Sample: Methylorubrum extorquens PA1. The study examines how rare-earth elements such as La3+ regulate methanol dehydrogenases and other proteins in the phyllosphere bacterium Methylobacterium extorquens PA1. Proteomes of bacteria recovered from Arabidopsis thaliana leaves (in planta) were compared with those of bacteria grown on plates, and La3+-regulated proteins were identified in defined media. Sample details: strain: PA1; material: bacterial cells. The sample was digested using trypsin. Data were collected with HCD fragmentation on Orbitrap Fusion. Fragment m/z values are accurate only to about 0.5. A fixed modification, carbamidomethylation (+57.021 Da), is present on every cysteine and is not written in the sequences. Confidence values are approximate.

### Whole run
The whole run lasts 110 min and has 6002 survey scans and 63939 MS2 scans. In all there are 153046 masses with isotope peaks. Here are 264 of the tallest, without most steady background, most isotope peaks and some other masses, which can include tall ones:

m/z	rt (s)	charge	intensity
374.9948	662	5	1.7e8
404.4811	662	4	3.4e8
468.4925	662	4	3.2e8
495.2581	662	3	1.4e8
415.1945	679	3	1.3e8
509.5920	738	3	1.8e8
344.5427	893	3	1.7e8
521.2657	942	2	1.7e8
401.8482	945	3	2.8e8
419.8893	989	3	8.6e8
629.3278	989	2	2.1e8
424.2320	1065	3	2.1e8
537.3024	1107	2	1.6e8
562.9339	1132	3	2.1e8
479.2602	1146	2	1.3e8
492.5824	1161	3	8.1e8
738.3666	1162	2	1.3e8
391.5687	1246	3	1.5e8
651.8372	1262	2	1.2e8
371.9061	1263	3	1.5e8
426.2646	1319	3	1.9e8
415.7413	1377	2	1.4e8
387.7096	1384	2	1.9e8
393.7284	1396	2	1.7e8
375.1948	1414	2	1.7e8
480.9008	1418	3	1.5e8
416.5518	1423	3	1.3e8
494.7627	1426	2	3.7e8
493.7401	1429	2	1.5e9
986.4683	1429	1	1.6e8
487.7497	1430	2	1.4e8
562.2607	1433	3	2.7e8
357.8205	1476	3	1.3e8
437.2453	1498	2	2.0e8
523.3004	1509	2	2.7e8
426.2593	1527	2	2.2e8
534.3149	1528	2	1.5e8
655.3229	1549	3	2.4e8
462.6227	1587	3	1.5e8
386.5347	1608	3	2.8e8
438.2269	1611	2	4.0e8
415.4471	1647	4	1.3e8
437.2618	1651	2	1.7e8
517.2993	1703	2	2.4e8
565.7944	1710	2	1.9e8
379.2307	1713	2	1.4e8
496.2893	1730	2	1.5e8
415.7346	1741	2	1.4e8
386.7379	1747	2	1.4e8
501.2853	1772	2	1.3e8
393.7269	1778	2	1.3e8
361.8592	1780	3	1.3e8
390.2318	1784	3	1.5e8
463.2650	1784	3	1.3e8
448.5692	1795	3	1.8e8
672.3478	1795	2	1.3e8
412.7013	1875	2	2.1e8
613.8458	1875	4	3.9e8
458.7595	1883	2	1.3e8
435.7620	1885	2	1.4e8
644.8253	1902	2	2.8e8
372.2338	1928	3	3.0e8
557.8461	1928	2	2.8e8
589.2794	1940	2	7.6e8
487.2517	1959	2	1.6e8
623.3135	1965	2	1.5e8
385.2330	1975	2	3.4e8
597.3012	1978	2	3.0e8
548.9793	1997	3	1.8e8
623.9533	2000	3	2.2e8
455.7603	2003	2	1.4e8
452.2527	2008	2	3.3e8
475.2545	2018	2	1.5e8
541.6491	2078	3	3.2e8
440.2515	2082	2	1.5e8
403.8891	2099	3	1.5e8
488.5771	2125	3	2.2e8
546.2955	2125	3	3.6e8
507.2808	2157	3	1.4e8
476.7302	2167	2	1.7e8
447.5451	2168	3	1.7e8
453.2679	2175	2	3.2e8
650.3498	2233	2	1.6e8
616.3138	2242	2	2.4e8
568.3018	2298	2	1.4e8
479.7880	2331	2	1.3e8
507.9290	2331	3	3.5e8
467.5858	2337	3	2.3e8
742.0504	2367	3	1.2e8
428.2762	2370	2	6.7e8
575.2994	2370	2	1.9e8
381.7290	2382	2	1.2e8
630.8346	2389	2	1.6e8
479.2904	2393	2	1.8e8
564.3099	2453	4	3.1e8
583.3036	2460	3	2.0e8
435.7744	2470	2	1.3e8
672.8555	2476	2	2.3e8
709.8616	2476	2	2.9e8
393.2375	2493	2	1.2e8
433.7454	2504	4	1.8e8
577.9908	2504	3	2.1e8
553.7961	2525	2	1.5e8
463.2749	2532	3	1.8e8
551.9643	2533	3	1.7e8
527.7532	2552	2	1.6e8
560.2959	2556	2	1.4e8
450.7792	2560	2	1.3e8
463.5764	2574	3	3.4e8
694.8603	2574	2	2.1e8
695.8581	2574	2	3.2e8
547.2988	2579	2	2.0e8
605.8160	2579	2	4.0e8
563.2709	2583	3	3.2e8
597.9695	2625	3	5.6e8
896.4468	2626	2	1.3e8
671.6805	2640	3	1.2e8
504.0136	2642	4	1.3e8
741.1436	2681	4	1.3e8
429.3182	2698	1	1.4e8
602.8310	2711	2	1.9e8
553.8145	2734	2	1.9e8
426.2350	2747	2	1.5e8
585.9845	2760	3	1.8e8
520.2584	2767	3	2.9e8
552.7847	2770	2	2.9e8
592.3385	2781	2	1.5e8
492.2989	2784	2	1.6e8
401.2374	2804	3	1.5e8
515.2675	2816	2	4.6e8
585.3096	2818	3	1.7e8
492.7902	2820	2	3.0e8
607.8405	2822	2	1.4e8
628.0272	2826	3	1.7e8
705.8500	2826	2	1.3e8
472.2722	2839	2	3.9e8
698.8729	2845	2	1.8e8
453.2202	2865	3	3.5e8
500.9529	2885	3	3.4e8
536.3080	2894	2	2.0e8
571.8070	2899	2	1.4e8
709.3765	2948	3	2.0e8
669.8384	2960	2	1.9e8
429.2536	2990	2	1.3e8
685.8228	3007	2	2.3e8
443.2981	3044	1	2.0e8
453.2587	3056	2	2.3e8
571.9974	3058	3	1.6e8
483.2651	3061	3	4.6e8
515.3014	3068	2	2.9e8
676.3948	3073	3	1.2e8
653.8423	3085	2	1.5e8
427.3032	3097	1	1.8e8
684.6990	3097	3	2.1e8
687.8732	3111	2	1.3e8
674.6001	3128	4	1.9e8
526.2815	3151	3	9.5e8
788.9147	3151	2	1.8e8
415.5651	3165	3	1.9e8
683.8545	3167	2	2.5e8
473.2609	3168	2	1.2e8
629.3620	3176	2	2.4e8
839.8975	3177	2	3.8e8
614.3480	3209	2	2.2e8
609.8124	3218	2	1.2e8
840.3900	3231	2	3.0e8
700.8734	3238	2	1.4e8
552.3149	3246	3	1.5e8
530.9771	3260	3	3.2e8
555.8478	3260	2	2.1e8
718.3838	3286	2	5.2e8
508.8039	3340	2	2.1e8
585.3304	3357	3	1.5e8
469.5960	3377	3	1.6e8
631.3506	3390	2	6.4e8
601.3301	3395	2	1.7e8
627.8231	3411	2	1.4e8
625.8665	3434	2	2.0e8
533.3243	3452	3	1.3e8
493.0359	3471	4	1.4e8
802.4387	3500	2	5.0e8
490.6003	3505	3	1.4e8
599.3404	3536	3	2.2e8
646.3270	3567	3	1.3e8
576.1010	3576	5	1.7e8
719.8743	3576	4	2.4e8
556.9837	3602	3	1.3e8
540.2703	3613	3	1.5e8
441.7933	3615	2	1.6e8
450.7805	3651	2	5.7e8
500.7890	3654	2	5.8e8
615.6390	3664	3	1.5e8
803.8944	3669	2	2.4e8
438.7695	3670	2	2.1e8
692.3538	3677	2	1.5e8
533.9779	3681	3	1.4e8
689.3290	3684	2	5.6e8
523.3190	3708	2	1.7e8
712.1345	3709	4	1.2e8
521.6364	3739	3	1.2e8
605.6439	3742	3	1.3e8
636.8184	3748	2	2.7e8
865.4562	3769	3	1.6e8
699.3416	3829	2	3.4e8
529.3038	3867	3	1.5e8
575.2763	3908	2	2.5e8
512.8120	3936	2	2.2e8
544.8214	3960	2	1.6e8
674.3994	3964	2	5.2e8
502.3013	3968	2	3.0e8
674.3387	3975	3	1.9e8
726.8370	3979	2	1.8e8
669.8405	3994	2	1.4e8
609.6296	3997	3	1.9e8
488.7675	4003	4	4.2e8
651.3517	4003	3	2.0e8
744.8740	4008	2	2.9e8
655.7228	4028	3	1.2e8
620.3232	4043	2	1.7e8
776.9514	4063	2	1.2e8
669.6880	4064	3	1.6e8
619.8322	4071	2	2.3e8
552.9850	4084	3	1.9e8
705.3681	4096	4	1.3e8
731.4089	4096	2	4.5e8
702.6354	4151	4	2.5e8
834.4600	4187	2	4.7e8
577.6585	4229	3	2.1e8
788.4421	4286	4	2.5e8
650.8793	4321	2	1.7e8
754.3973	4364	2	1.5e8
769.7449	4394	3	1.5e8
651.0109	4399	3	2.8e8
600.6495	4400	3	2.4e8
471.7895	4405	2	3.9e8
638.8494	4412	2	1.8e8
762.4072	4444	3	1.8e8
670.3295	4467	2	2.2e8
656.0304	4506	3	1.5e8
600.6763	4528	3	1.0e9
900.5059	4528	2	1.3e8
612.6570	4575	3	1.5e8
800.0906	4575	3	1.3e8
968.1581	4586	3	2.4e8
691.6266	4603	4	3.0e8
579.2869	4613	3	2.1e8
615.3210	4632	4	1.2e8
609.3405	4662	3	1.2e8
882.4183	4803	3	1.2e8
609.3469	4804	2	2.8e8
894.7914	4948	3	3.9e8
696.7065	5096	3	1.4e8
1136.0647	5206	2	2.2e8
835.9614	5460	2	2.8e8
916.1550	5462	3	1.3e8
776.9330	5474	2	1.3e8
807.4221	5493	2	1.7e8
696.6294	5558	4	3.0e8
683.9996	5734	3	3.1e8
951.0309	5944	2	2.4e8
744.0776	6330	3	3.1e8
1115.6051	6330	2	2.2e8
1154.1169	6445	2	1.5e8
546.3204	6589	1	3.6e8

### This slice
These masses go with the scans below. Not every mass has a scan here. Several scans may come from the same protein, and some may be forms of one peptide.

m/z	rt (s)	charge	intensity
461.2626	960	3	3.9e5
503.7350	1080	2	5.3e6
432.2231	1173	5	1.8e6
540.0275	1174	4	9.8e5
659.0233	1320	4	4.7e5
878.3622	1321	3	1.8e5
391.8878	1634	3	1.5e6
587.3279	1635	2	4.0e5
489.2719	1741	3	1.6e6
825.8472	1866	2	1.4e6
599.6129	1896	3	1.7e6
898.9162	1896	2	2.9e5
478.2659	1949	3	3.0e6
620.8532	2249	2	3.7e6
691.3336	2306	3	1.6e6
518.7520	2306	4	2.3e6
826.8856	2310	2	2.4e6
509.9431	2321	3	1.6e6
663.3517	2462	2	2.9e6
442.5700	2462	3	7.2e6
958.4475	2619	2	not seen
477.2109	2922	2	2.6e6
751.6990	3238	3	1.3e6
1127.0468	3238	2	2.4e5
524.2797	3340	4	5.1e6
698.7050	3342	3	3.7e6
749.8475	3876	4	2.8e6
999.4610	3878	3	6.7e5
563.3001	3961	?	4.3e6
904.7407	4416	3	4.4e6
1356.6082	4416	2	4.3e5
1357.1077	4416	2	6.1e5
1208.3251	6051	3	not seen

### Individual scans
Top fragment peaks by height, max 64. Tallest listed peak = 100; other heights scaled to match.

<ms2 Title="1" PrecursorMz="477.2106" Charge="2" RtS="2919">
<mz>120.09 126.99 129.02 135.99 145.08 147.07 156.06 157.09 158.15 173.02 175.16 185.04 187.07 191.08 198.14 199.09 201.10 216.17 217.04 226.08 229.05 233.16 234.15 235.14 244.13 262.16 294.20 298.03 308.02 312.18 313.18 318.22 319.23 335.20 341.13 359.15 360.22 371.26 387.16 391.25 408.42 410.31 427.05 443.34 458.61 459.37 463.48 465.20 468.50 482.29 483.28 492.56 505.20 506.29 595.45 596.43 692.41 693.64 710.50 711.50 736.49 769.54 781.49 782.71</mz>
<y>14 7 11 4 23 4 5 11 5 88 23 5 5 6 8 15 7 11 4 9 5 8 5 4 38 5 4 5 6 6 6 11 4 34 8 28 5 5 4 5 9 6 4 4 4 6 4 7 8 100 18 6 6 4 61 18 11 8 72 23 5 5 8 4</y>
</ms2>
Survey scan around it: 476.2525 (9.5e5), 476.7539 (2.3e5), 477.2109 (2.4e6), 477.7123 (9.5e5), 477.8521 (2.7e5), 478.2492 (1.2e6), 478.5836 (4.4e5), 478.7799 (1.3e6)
Fragment ions: 175.16 is y1, 335.20 is y2, 482.29 is y3, 595.45 is y4, 710.50 is y5, 781.49 is y6, 391.25 is y6++, 173.02 is b2, 244.13 is b3, 359.15 is b4, 157.09 is y1-H2O, 318.22 is y2-NH3, 465.20 is y3-NH3, 692.41 is y5-H2O, 226.08 is b3-H2O, 341.13 is b4-H2O, 145.08 is a2, 216.17 is a3, 120.09 is imm F, 360.22 is b4 iso1, 483.28 is y3 iso1, 596.43 is y4 iso1, 711.50 is y5 iso1
First choice: DGADLFCR
Estimated confidence: 99%
Protein: Chaperone protein DnaJ (dnaJ, A9W6R8, Methylorubrum extorquens)

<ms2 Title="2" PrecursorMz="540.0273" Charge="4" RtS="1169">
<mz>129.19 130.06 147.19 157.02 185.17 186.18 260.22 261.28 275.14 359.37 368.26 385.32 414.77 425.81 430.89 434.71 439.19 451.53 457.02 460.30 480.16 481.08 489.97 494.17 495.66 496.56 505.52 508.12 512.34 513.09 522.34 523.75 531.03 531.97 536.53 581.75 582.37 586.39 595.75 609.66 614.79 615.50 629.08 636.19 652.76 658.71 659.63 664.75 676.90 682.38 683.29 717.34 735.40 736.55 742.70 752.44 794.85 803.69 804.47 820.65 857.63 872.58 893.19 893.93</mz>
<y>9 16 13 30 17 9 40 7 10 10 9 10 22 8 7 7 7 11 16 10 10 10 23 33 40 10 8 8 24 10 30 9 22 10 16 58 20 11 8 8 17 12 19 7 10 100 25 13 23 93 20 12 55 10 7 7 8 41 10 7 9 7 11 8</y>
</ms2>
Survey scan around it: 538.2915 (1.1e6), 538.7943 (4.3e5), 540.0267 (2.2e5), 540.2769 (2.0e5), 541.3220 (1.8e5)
Fragment ions: 147.19 is y1, 260.22 is y2, 460.30 is y4, 717.34 is y6, 359.37 is y6++, 494.17 is y9++, 629.08 is y11++, 803.69 is y14++, 581.75 is y15+++, 658.71 is y17+++, 682.38 is y18+++, 185.17 is b2, 451.53 is b8++, 586.39 is b10++, 129.19 is y1-H2O, 130.06 is y1-NH3, 157.02 is a2
First choice: LAMVHHPDRNPGDKEAEIK
Estimated confidence: 99%
Protein: Chaperone protein DnaJ (dnaJ, A9W6R8, Methylorubrum extorquens)

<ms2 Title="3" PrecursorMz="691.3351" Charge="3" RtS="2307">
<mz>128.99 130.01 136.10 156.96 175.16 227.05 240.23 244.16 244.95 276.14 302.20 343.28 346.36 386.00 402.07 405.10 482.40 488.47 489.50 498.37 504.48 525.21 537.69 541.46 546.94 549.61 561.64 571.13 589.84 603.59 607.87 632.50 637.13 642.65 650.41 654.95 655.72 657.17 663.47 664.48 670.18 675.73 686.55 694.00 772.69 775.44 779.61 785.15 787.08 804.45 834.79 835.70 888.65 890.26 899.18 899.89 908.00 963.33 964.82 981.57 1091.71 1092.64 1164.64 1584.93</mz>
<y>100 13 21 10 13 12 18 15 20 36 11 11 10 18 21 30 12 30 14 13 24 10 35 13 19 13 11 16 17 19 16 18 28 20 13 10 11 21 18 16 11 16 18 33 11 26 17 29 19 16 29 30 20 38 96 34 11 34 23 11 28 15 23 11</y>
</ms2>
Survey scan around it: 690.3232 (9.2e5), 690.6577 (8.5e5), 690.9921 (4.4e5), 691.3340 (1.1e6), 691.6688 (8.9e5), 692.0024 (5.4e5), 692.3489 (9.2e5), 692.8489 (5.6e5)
Fragment ions: 175.16 is y1, 488.47 is y4, 244.95 is y4++, 603.59 is y5, 302.20 is y5++, 1091.71 is y9, 663.47 is y11++, 785.15 is y13++, 834.79 is y14++, 899.18 is y15++, 642.65 is y16+++, 276.14 is b2, 405.10 is b3, 504.48 is b4, 981.57 is b8, 1584.93 is b13, 890.26 is y15-H2O++, 482.40 is y8++ or b8-H2O++, 963.33 is y16++ or y8, 136.10 is imm Y, 1092.64 is y9 iso1
First choice: FKEVNEAYQCLSDGQKR
Estimated confidence: 99%
Protein: Chaperone protein DnaJ (dnaJ, A9W6R8, Methylorubrum extorquens)

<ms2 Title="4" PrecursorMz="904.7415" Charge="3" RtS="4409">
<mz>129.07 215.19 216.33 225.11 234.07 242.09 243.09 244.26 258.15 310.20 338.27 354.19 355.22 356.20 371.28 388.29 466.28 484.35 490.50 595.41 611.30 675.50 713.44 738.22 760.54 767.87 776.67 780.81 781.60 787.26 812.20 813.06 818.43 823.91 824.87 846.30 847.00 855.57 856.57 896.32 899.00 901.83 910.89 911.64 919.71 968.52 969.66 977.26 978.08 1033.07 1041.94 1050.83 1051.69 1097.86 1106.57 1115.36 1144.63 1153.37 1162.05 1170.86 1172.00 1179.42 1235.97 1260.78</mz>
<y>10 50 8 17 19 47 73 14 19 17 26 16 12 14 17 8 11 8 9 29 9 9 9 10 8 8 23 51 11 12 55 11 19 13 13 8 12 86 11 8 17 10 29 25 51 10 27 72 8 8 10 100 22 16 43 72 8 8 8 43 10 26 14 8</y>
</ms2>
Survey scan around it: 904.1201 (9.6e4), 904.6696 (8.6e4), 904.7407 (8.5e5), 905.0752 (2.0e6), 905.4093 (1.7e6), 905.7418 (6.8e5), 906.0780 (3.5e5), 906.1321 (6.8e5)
Fragment ions: 234.07 is y2, 969.66 is y9, 1106.57 is y10, 675.50 is y12++, 776.67 is y14++, 812.20 is y15++, 855.57 is y16++, 919.71 is y17++, 977.26 is y18++, 1050.83 is y19++, 1115.36 is y20++, 1179.42 is y21++, 1235.97 is y22++, 243.09 is b2, 356.20 is b3, 484.35 is b4, 760.54 is b6, 129.07 is y1-H2O, 846.30 is y16-H2O++, 225.11 is b2-H2O, 338.27 is b3-H2O, 466.28 is b4-H2O, 215.19 is a2, 899.00 is prec-H2O+++
First choice: ELLQEFDQSASDENHPESAGFFSK
Estimated confidence: 99%
Protein: Chaperone protein DnaJ (dnaJ, A9W6R8, Methylorubrum extorquens)

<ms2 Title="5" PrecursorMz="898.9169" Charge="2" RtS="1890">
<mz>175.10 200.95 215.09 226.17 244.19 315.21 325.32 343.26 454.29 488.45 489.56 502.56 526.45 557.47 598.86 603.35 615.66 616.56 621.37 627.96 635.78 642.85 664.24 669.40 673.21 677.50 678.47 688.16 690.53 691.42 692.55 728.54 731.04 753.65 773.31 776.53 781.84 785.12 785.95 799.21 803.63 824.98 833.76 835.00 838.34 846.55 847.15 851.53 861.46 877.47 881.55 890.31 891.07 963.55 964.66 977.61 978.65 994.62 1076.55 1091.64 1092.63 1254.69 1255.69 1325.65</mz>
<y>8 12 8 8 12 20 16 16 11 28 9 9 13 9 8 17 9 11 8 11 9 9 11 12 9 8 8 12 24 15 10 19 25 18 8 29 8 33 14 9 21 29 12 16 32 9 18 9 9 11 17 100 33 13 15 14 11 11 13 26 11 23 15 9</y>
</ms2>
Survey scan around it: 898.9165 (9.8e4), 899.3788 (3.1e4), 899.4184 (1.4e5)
Compared with scan 3, the neutral mass is about 275.16 Da lighter. Shared peaks include scan 3's y1, y4, y5, y9 and y13++.
Fragment ions: 175.10 is y1, 488.45 is y4, 603.35 is y5, 690.53 is y6, 803.63 is y7, 963.55 is y8, 1091.64 is y9, 1254.69 is y10, 627.96 is y10++, 1325.65 is y11, 785.12 is y13++, 343.26 is b3, 994.62 is b8, 325.32 is b3-H2O, 454.29 is b4-H2O, 526.45 is b5-NH3, 315.21 is a3, 678.47 is a6, 890.31 is prec-H2O++, 489.56 is y4 iso1, 1092.63 is y9 iso1, 1255.69 is y10 iso1
First choice: EVNEAYQCLSDGQKR
Estimated confidence: 99%
Protein: Chaperone protein DnaJ (dnaJ, A9W6R8, Methylorubrum extorquens)

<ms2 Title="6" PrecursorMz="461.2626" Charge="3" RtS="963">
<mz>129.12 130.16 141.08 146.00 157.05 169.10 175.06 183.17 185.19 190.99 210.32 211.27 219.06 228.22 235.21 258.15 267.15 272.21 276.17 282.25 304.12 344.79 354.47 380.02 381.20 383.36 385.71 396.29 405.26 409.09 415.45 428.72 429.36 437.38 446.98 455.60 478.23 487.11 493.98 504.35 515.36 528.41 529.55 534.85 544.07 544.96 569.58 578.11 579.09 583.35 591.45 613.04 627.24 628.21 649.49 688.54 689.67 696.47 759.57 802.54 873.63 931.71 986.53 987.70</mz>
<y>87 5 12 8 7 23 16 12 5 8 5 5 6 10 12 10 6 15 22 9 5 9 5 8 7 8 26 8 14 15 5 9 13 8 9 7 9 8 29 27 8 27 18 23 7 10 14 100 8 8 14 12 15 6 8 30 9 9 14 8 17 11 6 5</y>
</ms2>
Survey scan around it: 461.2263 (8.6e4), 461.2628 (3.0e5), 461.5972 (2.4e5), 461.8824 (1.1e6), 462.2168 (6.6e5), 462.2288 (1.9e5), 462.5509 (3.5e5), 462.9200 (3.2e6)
Fragment ions: none
First choice: unknown

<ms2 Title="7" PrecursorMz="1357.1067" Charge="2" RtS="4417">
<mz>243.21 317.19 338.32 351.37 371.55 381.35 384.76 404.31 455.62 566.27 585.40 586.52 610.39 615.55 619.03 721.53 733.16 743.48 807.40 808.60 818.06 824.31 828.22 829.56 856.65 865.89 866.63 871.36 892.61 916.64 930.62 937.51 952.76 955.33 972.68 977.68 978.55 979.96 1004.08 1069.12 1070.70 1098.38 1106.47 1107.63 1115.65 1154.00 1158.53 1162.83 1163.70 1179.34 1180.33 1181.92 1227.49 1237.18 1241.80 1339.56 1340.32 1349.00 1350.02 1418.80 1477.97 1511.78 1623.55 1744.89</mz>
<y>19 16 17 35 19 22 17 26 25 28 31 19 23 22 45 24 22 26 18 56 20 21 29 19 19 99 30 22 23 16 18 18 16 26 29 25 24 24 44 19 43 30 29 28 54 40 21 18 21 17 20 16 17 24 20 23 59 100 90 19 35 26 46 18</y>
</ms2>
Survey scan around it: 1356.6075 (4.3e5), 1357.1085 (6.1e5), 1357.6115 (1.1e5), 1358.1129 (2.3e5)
Fragment ions: 381.35 is y3, 585.40 is y5, 1106.47 is y10, 733.16 is y13++, 1179.34 is y21++, 243.21 is b2, 338.32 is b3-H2O, 743.48 is y7 or b6-NH3
First choice: ELLQEFDQSASDENHPESAGFFSK selected as M+1
Estimated confidence: 25%
Could also be: ELLQEFDQ[Deamidated]SASDENHPESAGFFSK (5%); ELLQEFDQSASDEN[Deamidated]HPESAGFFSK (5%)
Protein: Chaperone protein DnaJ (dnaJ, A9W6R8, Methylorubrum extorquens), if the peptide is right

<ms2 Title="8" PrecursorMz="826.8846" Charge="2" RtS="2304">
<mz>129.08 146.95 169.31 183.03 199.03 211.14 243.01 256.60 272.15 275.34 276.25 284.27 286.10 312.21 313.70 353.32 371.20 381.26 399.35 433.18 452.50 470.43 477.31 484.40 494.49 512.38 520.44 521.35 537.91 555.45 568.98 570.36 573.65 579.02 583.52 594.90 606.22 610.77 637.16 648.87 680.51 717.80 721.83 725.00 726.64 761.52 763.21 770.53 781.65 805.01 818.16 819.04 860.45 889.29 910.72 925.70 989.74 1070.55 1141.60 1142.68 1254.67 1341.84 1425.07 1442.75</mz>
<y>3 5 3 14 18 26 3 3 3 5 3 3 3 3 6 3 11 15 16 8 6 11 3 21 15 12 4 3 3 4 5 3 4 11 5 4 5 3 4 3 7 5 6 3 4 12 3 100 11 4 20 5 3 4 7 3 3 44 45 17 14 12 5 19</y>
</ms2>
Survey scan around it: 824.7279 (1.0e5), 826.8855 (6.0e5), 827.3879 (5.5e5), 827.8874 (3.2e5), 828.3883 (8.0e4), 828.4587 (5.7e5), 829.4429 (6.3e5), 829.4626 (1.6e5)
Fragment ions: 275.34 is y3, 433.18 is y5, 520.44 is y6, 680.51 is y7, 781.65 is y8, 1070.55 is y10, 1141.60 is y11, 1254.67 is y12, 1341.84 is y13, 1442.75 is y14, 770.53 is y15++, 211.14 is b2, 312.21 is b3, 399.35 is b4, 512.38 is b5, 583.52 is b6, 761.52 is y15-H2O++, 381.26 is b4-H2O, 494.49 is b5-H2O, 183.03 is a2, 284.27 is a3, 371.20 is a4, 484.40 is a5, 555.45 is a6, 818.16 is prec-H2O++, 1142.68 is y11 iso1
First choice: IPTSIACETCSGTGAK
Estimated confidence: 99%
Protein: Chaperone protein DnaJ (dnaJ, A9W6R8, Methylorubrum extorquens)

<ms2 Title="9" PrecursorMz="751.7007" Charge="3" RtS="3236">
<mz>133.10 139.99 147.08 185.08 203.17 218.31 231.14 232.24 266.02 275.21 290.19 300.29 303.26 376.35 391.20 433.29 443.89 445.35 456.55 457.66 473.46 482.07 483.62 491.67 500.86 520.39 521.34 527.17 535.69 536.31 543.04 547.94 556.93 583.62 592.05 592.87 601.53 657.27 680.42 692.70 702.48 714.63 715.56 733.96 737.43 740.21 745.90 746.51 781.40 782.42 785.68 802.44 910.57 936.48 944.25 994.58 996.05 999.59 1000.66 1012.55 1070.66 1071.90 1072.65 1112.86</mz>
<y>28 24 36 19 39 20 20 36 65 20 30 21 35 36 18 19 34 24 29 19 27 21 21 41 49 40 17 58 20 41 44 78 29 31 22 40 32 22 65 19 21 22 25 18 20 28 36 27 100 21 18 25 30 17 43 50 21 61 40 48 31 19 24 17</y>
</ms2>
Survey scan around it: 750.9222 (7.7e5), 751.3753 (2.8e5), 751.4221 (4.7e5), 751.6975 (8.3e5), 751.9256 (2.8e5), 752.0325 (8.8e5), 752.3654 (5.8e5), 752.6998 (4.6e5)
Relative to scan 8, this peptide measures about 600.33 Da heavier. The peaks in common include that scan's y3, y5, y6, y7, y8 and y10. Moved by the same mass: that scan's b4 to 999.59 (b9 here), b5 to 1112.86 (b10 here).
Fragment ions: 147.08 is y1, 218.31 is y2, 275.21 is y3, 376.35 is y4, 433.29 is y5, 520.39 is y6, 680.42 is y7, 781.40 is y8, 391.20 is y8++, 910.57 is y9, 1070.66 is y10, 535.69 is y10++, 231.14 is b2, 445.35 is b4, 601.53 is b5, 714.63 is b6, 999.59 is b9, 1112.86 is b10, 556.93 is b10++, 203.17 is a2, 745.90 is prec-H2O+++, 521.34 is y6 iso1, 782.42 is y8 iso1, 1000.66 is b9 iso1
First choice: TETIRIPTSIACETCSGTGAK
Estimated confidence: 99%
Protein: Chaperone protein DnaJ (dnaJ, A9W6R8, Methylorubrum extorquens)

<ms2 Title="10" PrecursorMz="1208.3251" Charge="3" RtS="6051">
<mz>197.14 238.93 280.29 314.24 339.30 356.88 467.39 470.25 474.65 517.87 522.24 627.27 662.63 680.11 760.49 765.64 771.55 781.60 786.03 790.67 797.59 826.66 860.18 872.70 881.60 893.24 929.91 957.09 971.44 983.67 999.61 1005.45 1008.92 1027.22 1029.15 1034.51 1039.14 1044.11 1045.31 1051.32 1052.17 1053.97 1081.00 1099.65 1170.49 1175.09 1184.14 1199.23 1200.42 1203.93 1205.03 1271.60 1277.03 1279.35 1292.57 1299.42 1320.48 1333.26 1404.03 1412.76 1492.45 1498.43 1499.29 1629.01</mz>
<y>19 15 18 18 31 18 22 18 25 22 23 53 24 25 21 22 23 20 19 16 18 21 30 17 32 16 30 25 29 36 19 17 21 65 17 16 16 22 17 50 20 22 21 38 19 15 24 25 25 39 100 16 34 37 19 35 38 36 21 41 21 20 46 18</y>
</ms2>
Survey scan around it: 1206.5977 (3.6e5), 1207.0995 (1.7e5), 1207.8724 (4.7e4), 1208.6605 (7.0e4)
Fragment ions: 1629.01 is y16, 1027.22 is y20++, 1277.03 is y25++, 1320.48 is y26++, 1412.76 is y28++, 1498.43 is y30++, 197.14 is b2, 627.27 is b6, 983.67 is b10, 872.70 is y17++ or y9, 1184.14 is b24++ or y23++
First choice: VPISMVTAALSGEITVPVIDGSQTQVRIPAGTQTGK selected as M+1
Estimated confidence: 75%
Protein: Chaperone protein DnaJ (dnaJ, A9W6R8, Methylorubrum extorquens), if the peptide is right

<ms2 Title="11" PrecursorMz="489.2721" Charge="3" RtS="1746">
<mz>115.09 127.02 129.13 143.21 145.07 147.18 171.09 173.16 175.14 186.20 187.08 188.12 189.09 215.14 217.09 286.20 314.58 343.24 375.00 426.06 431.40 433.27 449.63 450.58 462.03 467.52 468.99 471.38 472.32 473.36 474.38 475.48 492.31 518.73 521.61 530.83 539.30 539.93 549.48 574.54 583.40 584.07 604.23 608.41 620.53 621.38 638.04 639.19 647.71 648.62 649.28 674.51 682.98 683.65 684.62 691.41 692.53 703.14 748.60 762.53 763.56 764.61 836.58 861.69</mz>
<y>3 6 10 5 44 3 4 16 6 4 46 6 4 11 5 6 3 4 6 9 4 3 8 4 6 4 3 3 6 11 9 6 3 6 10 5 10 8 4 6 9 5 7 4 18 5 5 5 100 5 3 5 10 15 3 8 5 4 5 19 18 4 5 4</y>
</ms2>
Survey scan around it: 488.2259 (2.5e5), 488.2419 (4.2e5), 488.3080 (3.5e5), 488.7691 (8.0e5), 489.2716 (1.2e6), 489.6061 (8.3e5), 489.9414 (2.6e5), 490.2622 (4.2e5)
Fragment ions: 147.18 is y1, 521.61 is y4, 620.53 is y5, 748.60 is y6, 375.00 is y6++, 861.69 is y7, 431.40 is y7++, 539.30 is y9++, 647.71 is y11++, 682.98 is y12++, 173.16 is b2, 473.36 is b9++, 129.13 is y1-H2O, 145.07 is a2, 621.38 is y5 iso1
First choice: TASESELKVAFRK
Estimated confidence: 99%
Protein: Chaperone protein DnaJ (dnaJ, A9W6R8, Methylorubrum extorquens)

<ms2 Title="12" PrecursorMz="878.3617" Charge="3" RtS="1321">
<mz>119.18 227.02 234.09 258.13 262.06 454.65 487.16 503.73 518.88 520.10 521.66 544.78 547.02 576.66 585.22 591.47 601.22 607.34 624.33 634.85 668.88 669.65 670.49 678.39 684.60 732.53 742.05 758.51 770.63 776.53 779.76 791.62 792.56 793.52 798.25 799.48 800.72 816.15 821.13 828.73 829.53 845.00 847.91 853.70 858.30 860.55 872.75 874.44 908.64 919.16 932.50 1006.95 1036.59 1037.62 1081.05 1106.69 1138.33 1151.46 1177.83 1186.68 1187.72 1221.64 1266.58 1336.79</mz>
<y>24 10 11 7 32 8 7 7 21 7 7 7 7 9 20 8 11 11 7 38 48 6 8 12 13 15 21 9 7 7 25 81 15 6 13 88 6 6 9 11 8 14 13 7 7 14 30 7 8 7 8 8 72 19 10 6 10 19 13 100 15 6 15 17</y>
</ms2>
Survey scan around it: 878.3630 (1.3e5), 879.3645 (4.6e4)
Fragment ions: 607.34 is y6, 678.39 is y7, 1036.59 is y10, 518.88 is y10++, 1151.46 is y11, 932.50 is y18++, 1081.05 is y20++, 1138.33 is y21++, 1186.68 is y22++, 791.62 is y22+++, 845.00 is y23+++, 262.06 is b2, 585.22 is b10++, 634.85 is b11++, 684.60 is b12++, 742.05 is b13++, 799.48 is b14++, 847.91 is b15++, 1177.83 is y22-H2O++, 919.16 is b16-H2O++, 234.09 is a2, 1266.58 is y12 or y23++, 872.75 is prec-H2O+++, 1037.62 is y10 iso1
First choice: TCPNCHGRGEVVDDPCTACSGAGR
Estimated confidence: 99%
Protein: Chaperone protein DnaJ (dnaJ, A9W6R8, Methylorubrum extorquens)

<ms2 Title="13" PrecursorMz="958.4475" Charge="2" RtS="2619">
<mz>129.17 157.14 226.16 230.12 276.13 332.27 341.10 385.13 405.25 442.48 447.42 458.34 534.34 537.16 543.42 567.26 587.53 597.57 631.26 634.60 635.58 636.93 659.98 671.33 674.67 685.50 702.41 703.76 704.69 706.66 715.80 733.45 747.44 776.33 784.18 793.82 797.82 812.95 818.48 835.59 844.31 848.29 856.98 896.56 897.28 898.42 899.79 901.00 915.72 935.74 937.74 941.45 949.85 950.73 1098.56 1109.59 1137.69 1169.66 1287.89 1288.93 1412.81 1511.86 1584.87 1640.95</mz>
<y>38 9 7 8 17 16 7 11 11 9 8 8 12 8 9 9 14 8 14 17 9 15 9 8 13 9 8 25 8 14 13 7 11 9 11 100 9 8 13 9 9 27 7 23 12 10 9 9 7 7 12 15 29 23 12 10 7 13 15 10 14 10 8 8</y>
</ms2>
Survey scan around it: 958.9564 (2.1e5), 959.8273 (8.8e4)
Relative to scan 3, the neutral mass is about 156.10 Da lighter. The peaks in common include that scan's b2, b3 and b13. Moved by the same mass: scan 3's y4 to 332.27 (y3 here), y5 to 447.42 (y4 here).
Fragment ions: 332.27 is y3, 447.42 is y4, 534.34 is y5, 1098.56 is y9, 1169.66 is y10, 1412.81 is y12, 1511.86 is y13, 1640.95 is y14, 276.13 is b2, 405.25 is b3, 747.44 is b6, 818.48 is b7, 1109.59 is b9, 1584.87 is b13, 129.17 is y1-H2O, 949.85 is prec-H2O++
First choice: FKEVNEAYQCLSDGQK
Estimated confidence: 99%
Protein: Chaperone protein DnaJ (dnaJ, A9W6R8, Methylorubrum extorquens)

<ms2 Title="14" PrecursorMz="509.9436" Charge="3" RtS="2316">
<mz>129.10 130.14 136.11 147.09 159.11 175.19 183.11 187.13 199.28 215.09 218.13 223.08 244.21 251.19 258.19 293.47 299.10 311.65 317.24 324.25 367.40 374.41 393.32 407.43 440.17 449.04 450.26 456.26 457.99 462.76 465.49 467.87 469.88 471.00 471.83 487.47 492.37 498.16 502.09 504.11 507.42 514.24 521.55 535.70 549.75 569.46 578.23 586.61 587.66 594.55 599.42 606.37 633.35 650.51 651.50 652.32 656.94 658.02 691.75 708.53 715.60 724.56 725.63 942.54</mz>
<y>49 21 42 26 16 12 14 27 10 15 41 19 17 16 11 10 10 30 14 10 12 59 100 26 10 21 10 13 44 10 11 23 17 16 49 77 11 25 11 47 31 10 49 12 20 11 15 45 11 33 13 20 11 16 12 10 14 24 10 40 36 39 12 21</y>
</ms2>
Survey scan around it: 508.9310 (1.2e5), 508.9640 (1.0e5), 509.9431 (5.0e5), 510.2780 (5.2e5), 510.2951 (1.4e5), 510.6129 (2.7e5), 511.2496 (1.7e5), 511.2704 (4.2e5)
Fragment ions: 147.09 is y1, 218.13 is y2, 317.24 is y3, 374.41 is y4, 487.47 is y5, 586.61 is y6, 715.60 is y7, 440.17 is y8++, 656.94 is y11++, 650.51 is b5, 407.43 is b6++, 942.54 is b7, 471.83 is b7++, 578.23 is b9++, 606.37 is b10++, 691.75 is b12++, 129.10 is y1-H2O, 199.28 is b2-NH3, 633.35 is b5-NH3, 244.21 is b4++ or y5++, 521.55 is y9++ or b8++, 504.11 is prec-H2O+++, 136.11 is imm Y, 587.66 is y6 iso1
First choice: SKRDYYEVLGVAK
Estimated confidence: 99%
Protein: Chaperone protein DnaJ (dnaJ, A9W6R8, Methylorubrum extorquens)

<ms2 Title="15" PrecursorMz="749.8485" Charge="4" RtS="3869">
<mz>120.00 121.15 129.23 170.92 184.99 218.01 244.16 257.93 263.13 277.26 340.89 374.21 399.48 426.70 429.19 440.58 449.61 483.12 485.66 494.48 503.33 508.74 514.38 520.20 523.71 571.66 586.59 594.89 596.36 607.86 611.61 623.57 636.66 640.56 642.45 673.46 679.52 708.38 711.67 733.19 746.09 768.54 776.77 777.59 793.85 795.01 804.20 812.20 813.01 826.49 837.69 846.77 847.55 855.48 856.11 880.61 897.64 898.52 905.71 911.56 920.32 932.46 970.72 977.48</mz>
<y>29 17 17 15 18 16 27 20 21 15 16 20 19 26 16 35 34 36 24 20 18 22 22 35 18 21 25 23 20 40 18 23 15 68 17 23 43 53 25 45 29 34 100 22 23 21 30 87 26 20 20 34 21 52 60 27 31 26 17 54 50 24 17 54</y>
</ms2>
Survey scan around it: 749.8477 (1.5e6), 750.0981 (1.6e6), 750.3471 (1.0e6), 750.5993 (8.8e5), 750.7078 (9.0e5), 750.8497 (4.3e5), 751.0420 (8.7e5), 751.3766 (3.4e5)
Compared with scan 4, this peptide measures about 284.16 Da heavier. Shared peaks include that scan's y14++, y15++ and y16++. Shifted by that mass: that scan's b3 to 640.56 (b5 here), b4 to 768.54 (b6 here).
Fragment ions: 485.66 is y9++, 733.19 is y13++, 776.77 is y14++, 812.20 is y15++, 855.48 is y16++, 640.56 is b5, 768.54 is b6, 897.64 is b7, 449.61 is b7++, 129.23 is y1-H2O
First choice: QRELLQEFDQSASDENHPESAGFFSK
Estimated confidence: 90%
Protein: Chaperone protein DnaJ (dnaJ, A9W6R8, Methylorubrum extorquens)

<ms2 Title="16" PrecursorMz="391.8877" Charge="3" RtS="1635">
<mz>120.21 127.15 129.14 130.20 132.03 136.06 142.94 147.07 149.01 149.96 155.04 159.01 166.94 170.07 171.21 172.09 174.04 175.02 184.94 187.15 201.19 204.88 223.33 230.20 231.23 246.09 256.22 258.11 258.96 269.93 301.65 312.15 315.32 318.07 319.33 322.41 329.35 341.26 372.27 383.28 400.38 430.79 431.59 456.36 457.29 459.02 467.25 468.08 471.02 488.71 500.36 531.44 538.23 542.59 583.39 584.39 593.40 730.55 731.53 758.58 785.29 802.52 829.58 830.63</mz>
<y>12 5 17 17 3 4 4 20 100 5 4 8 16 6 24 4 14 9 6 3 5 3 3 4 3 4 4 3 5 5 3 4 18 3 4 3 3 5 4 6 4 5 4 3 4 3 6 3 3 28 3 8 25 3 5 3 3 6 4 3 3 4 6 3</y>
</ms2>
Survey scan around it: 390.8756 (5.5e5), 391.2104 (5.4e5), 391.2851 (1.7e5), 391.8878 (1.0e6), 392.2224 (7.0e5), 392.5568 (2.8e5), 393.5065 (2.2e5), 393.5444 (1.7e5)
Fragment ions: 147.07 is y1, 246.09 is y2, 174.04 is y3++, 430.79 is y7++, 488.71 is y8++, 538.23 is y9++, 129.14 is y1-H2O, 130.20 is y1-NH3, 171.21 is a2
First choice: VVDLDRETVK
Estimated confidence: 98%
Protein: Rhodanese domain protein, putative sulfur transferase (BK022_01260, A0A1S1PAF2, Methylorubrum extorquens)

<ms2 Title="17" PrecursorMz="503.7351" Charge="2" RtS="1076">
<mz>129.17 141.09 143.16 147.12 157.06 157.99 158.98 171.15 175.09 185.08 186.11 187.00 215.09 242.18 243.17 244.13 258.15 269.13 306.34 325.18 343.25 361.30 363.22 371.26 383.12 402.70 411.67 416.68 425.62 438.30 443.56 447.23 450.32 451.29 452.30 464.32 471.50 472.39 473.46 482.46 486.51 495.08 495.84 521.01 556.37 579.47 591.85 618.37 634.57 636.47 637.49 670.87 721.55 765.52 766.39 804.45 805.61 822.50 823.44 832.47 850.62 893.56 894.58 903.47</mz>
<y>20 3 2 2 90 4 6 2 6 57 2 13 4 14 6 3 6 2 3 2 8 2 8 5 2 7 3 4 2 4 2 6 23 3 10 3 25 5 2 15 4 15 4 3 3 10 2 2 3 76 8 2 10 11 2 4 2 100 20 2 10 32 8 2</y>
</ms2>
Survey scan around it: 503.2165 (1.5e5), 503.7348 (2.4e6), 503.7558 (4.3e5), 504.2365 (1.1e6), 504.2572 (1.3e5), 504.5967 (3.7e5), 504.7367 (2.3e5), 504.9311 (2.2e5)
Fragment ions: 175.09 is y1, 306.34 is y2, 363.22 is y3, 450.32 is y4, 579.47 is y5, 636.47 is y6, 765.52 is y7, 822.50 is y8, 893.56 is y9, 185.08 is b2, 242.18 is b3, 371.26 is b4, 832.47 is b9, 618.37 is y6-H2O, 343.25 is a4, 157.06 is a2 or y1-H2O, 495.08 is prec-H2O++, 451.29 is y4 iso1, 637.49 is y6 iso1, 766.39 is y7 iso1, 823.44 is y8 iso1, 894.58 is y9 iso1
First choice: LAGEGESGMR
Estimated confidence: 99%
Protein: Chaperone protein DnaJ (dnaJ, A9W6R8, Methylorubrum extorquens)

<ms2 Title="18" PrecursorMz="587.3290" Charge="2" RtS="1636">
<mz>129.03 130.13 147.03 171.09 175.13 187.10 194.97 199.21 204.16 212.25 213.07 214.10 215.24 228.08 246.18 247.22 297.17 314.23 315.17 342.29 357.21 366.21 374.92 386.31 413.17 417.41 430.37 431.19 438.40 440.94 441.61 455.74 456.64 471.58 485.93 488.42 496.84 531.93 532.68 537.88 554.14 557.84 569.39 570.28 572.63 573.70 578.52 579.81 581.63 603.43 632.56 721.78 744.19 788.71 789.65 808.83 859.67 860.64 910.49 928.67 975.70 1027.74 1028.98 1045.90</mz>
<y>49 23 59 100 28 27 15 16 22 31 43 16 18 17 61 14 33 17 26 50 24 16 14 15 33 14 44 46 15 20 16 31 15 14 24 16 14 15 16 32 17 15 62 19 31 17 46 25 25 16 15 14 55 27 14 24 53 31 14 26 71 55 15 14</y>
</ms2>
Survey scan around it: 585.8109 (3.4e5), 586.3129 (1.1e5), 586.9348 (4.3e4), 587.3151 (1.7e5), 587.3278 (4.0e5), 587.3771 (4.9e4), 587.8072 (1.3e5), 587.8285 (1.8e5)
Same neutral mass as scan 16, at another charge and at about the same time. Recurring here: scan 16's y1, y2, y7++, y8++ and y9++.
Fragment ions: 147.03 is y1, 246.18 is y2, 632.56 is y5, 860.64 is y7, 431.19 is y7++, 975.70 is y8, 488.42 is y8++, 537.88 is y9++, 199.21 is b2, 314.23 is b3, 928.67 is b8, 1027.74 is b9, 910.49 is b8-H2O, 171.09 is a2, 578.52 is prec-H2O++
First choice: VVDLDRETVK
Estimated confidence: 99%
Protein: Rhodanese domain protein, putative sulfur transferase (BK022_01260, A0A1S1PAF2, Methylorubrum extorquens)

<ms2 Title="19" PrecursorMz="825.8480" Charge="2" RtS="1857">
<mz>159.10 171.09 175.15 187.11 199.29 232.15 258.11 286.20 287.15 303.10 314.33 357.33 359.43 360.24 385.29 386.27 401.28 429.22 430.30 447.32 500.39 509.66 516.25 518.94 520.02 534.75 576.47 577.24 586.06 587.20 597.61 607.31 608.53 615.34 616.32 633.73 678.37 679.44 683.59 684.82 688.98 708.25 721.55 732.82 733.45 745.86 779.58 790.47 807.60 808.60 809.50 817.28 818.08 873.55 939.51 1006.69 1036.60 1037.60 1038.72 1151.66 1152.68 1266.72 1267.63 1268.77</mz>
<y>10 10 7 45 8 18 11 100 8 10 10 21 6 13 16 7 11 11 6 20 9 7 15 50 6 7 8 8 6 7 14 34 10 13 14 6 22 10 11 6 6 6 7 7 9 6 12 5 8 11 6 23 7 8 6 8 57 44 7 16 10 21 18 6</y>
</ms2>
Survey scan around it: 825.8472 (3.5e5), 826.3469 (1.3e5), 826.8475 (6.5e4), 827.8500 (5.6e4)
Relative to scan 12, the neutral mass is about 982.38 Da lighter. The peaks in common include that scan's y6, y7, y10, y10++ and y11.
Fragment ions: 175.15 is y1, 232.15 is y2, 303.10 is y3, 360.24 is y4, 447.32 is y5, 607.31 is y6, 678.37 is y7, 779.58 is y8, 939.51 is y9, 1036.60 is y10, 518.94 is y10++, 1151.66 is y11, 576.47 is y11++, 1266.72 is y12, 633.73 is y12++, 683.59 is y13++, 732.82 is y14++, 187.11 is b2, 286.20 is b3, 385.29 is b4, 500.39 is b5, 615.34 is b6, 429.22 is y5-H2O, 159.10 is a2, 258.11 is a3, 357.33 is a4, 587.20 is a6, 679.44 is y7 iso1, 1037.60 is y10 iso1, 1152.68 is y11 iso1, 1267.63 is y12 iso1
First choice: GEVVDDPCTACSGAGR
Estimated confidence: 99%
Protein: Chaperone protein DnaJ (dnaJ, A9W6R8, Methylorubrum extorquens)

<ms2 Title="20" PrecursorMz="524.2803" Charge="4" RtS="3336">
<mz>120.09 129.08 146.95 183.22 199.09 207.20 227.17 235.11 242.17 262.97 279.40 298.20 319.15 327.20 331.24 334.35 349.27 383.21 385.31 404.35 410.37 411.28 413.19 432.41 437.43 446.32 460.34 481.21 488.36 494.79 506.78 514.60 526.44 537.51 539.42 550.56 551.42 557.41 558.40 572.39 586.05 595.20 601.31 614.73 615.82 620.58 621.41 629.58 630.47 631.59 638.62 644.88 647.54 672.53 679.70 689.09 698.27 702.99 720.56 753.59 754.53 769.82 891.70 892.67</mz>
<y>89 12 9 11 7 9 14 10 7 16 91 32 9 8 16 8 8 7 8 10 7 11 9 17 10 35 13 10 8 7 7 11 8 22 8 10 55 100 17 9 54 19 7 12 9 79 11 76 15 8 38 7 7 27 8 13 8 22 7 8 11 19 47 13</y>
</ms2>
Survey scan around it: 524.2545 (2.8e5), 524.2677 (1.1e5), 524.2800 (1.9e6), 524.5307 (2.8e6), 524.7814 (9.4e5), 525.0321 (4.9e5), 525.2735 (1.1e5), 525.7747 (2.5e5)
Fragment ions: 331.24 is y3, 460.34 is y4, 557.41 is y5, 279.40 is y5++, 672.53 is y6, 410.37 is y7++, 327.20 is b3, 481.21 is b5, 334.35 is b7++, 754.53 is b8, 891.70 is b9, 446.32 is b9++, 494.79 is b10++, 551.42 is b11++, 595.20 is b12++, 638.62 is b13++, 769.82 is b15++, 129.08 is y1-H2O, 242.17 is y2-H2O, 539.42 is y5-H2O, 586.05 is b12-H2O++, 629.58 is b13-H2O++, 702.99 is b14-H2O++, 120.09 is imm F, 558.40 is y5 iso1, 892.67 is b9 iso1
First choice: GRIPGSVSHPLSSFDPEALK
Estimated confidence: 99%
Protein: Rhodanese domain protein, putative sulfur transferase (BK022_01260, A0A1S1PAF2, Methylorubrum extorquens)

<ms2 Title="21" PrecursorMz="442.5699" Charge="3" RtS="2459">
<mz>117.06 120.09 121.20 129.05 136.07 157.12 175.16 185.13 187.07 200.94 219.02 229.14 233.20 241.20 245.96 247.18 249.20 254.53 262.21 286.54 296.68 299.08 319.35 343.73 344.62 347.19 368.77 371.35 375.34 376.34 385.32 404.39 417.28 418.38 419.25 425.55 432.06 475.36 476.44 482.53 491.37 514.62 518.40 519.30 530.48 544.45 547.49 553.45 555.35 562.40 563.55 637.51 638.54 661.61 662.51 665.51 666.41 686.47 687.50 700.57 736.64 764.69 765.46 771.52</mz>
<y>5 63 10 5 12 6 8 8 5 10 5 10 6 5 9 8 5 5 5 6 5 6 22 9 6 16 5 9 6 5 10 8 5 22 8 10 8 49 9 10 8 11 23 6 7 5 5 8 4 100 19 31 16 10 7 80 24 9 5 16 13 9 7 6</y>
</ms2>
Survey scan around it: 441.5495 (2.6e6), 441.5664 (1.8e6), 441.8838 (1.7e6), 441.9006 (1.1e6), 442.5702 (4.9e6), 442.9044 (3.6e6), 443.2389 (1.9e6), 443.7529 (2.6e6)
Fragment ions: 347.19 is y3, 418.38 is y4, 475.36 is y5, 562.40 is y6, 661.61 is y7, 371.35 is b3, 518.40 is b4, 665.51 is b5, 764.69 is b6, 637.51 is a5, 120.09 is imm F, 419.25 is y4 iso1, 476.44 is y5 iso1, 519.30 is b4 iso1, 563.55 is y6 iso1, 666.41 is b5 iso1
First choice: VRDFFVSGATRA
Estimated confidence: 99%
Protein: Chaperone protein DnaJ (dnaJ, A9W6R8, Methylorubrum extorquens)

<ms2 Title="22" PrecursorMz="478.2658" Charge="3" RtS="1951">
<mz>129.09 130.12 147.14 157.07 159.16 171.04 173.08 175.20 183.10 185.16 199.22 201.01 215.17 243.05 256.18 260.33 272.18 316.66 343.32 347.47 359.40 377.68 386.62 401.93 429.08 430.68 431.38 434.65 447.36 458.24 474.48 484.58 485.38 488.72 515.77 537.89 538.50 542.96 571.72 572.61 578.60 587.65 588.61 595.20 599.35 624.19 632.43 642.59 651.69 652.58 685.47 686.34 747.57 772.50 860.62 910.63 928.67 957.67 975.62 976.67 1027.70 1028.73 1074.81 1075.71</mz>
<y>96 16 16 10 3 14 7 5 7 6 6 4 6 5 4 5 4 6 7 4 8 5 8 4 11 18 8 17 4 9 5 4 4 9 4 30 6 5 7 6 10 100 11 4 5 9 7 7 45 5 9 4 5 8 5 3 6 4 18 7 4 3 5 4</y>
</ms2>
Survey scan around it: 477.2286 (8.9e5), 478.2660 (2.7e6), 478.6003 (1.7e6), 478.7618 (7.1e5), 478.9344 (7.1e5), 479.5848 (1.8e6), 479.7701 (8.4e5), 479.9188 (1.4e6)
Compared with scan 18, this peptide measures about 259.13 Da heavier. The peaks in common include scan 18's y1, y5, y7, y8, y8++ and y9++. Shifted by that mass: that scan's b2 to 458.24 (b4 here).
Fragment ions: 147.14 is y1, 347.47 is y3, 632.43 is y5, 747.57 is y6, 860.62 is y7, 430.68 is y7++, 975.62 is y8, 488.72 is y8++, 1074.81 is y9, 537.89 is y9++, 587.65 is y10++, 651.69 is y11++, 434.65 is y11+++, 260.33 is b2, 359.40 is b3, 458.24 is b4, 129.09 is y1-H2O, 578.60 is y10-H2O++, 976.67 is y8 iso1, 1075.71 is y9 iso1
First choice: MKVVDLDRETVK
Estimated confidence: 99%
Protein: Rhodanese domain protein, putative sulfur transferase (BK022_01260, A0A1S1PAF2, Methylorubrum extorquens)

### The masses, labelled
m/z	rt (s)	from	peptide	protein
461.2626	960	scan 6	no label	-
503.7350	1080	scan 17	LAGEGESGMR	dnaJ
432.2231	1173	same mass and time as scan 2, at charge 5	LAMVHHPDRNPGDKEAEIK	dnaJ
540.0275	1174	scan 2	LAMVHHPDRNPGDKEAEIK	dnaJ
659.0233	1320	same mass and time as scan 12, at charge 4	TCPNCHGRGEVVDDPCTACSGAGR	dnaJ
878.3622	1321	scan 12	TCPNCHGRGEVVDDPCTACSGAGR	dnaJ
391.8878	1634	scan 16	VVDLDRETVK	Rhodanese domain protein, putative sulfur transferase (A0A1S1PAF2)
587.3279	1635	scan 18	VVDLDRETVK	Rhodanese domain protein, putative sulfur transferase (A0A1S1PAF2)
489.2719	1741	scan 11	TASESELKVAFRK	dnaJ
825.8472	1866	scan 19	GEVVDDPCTACSGAGR	dnaJ
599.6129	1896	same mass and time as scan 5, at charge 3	EVNEAYQCLSDGQKR	dnaJ
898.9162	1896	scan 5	EVNEAYQCLSDGQKR	dnaJ
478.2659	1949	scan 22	MKVVDLDRETVK	Rhodanese domain protein, putative sulfur transferase (A0A1S1PAF2)
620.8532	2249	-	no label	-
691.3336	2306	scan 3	FKEVNEAYQCLSDGQKR	dnaJ
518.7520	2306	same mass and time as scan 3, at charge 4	FKEVNEAYQCLSDGQKR	dnaJ
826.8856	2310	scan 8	IPTSIACETCSGTGAK	dnaJ
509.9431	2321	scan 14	SKRDYYEVLGVAK	dnaJ
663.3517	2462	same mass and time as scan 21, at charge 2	VRDFFVSGATRA	dnaJ
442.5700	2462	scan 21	VRDFFVSGATRA	dnaJ
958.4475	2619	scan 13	FKEVNEAYQCLSDGQK	dnaJ
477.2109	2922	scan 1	DGADLFCR	dnaJ
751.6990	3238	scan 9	TETIRIPTSIACETCSGTGAK	dnaJ
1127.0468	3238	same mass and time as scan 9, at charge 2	TETIRIPTSIACETCSGTGAK	dnaJ
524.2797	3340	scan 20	GRIPGSVSHPLSSFDPEALK	Rhodanese domain protein, putative sulfur transferase (A0A1S1PAF2)
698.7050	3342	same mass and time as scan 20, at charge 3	GRIPGSVSHPLSSFDPEALK	Rhodanese domain protein, putative sulfur transferase (A0A1S1PAF2)
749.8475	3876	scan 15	QRELLQEFDQSASDENHPESAGFFSK	dnaJ
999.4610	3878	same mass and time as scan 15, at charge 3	QRELLQEFDQSASDENHPESAGFFSK	dnaJ
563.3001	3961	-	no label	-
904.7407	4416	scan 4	ELLQEFDQSASDENHPESAGFFSK	dnaJ
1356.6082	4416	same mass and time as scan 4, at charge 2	ELLQEFDQSASDENHPESAGFFSK	dnaJ
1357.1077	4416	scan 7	ELLQEFDQSASDENHPESAGFFSK selected as M+1 (only a guess)	dnaJ, if the peptide is right
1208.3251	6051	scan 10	VPISMVTAALSGEITVPVIDGSQTQVRIPAGTQTGK selected as M+1 (uncertain)	dnaJ, if the peptide is right

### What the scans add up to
- Scans 1, 2, 3, 4, 5, 8, 9, 11, 12, 13, 14, 15, 17, 19 and 21: 15 peptides of Chaperone protein DnaJ (dnaJ, A9W6R8, Methylorubrum extorquens). These scans cover residues 2-63, 143-163, 192-215, 238-247, 269-276 and 348-385 of its 385 residues. Scans 7 and 10 may belong here too.
- Scans 16, 18, 20 and 22: 3 peptides of Rhodanese domain protein, putative sulfur transferase (BK022_01260, A0A1S1PAF2, Methylorubrum extorquens). These scans cover residues 1-12 and 34-53 of its 107 residues.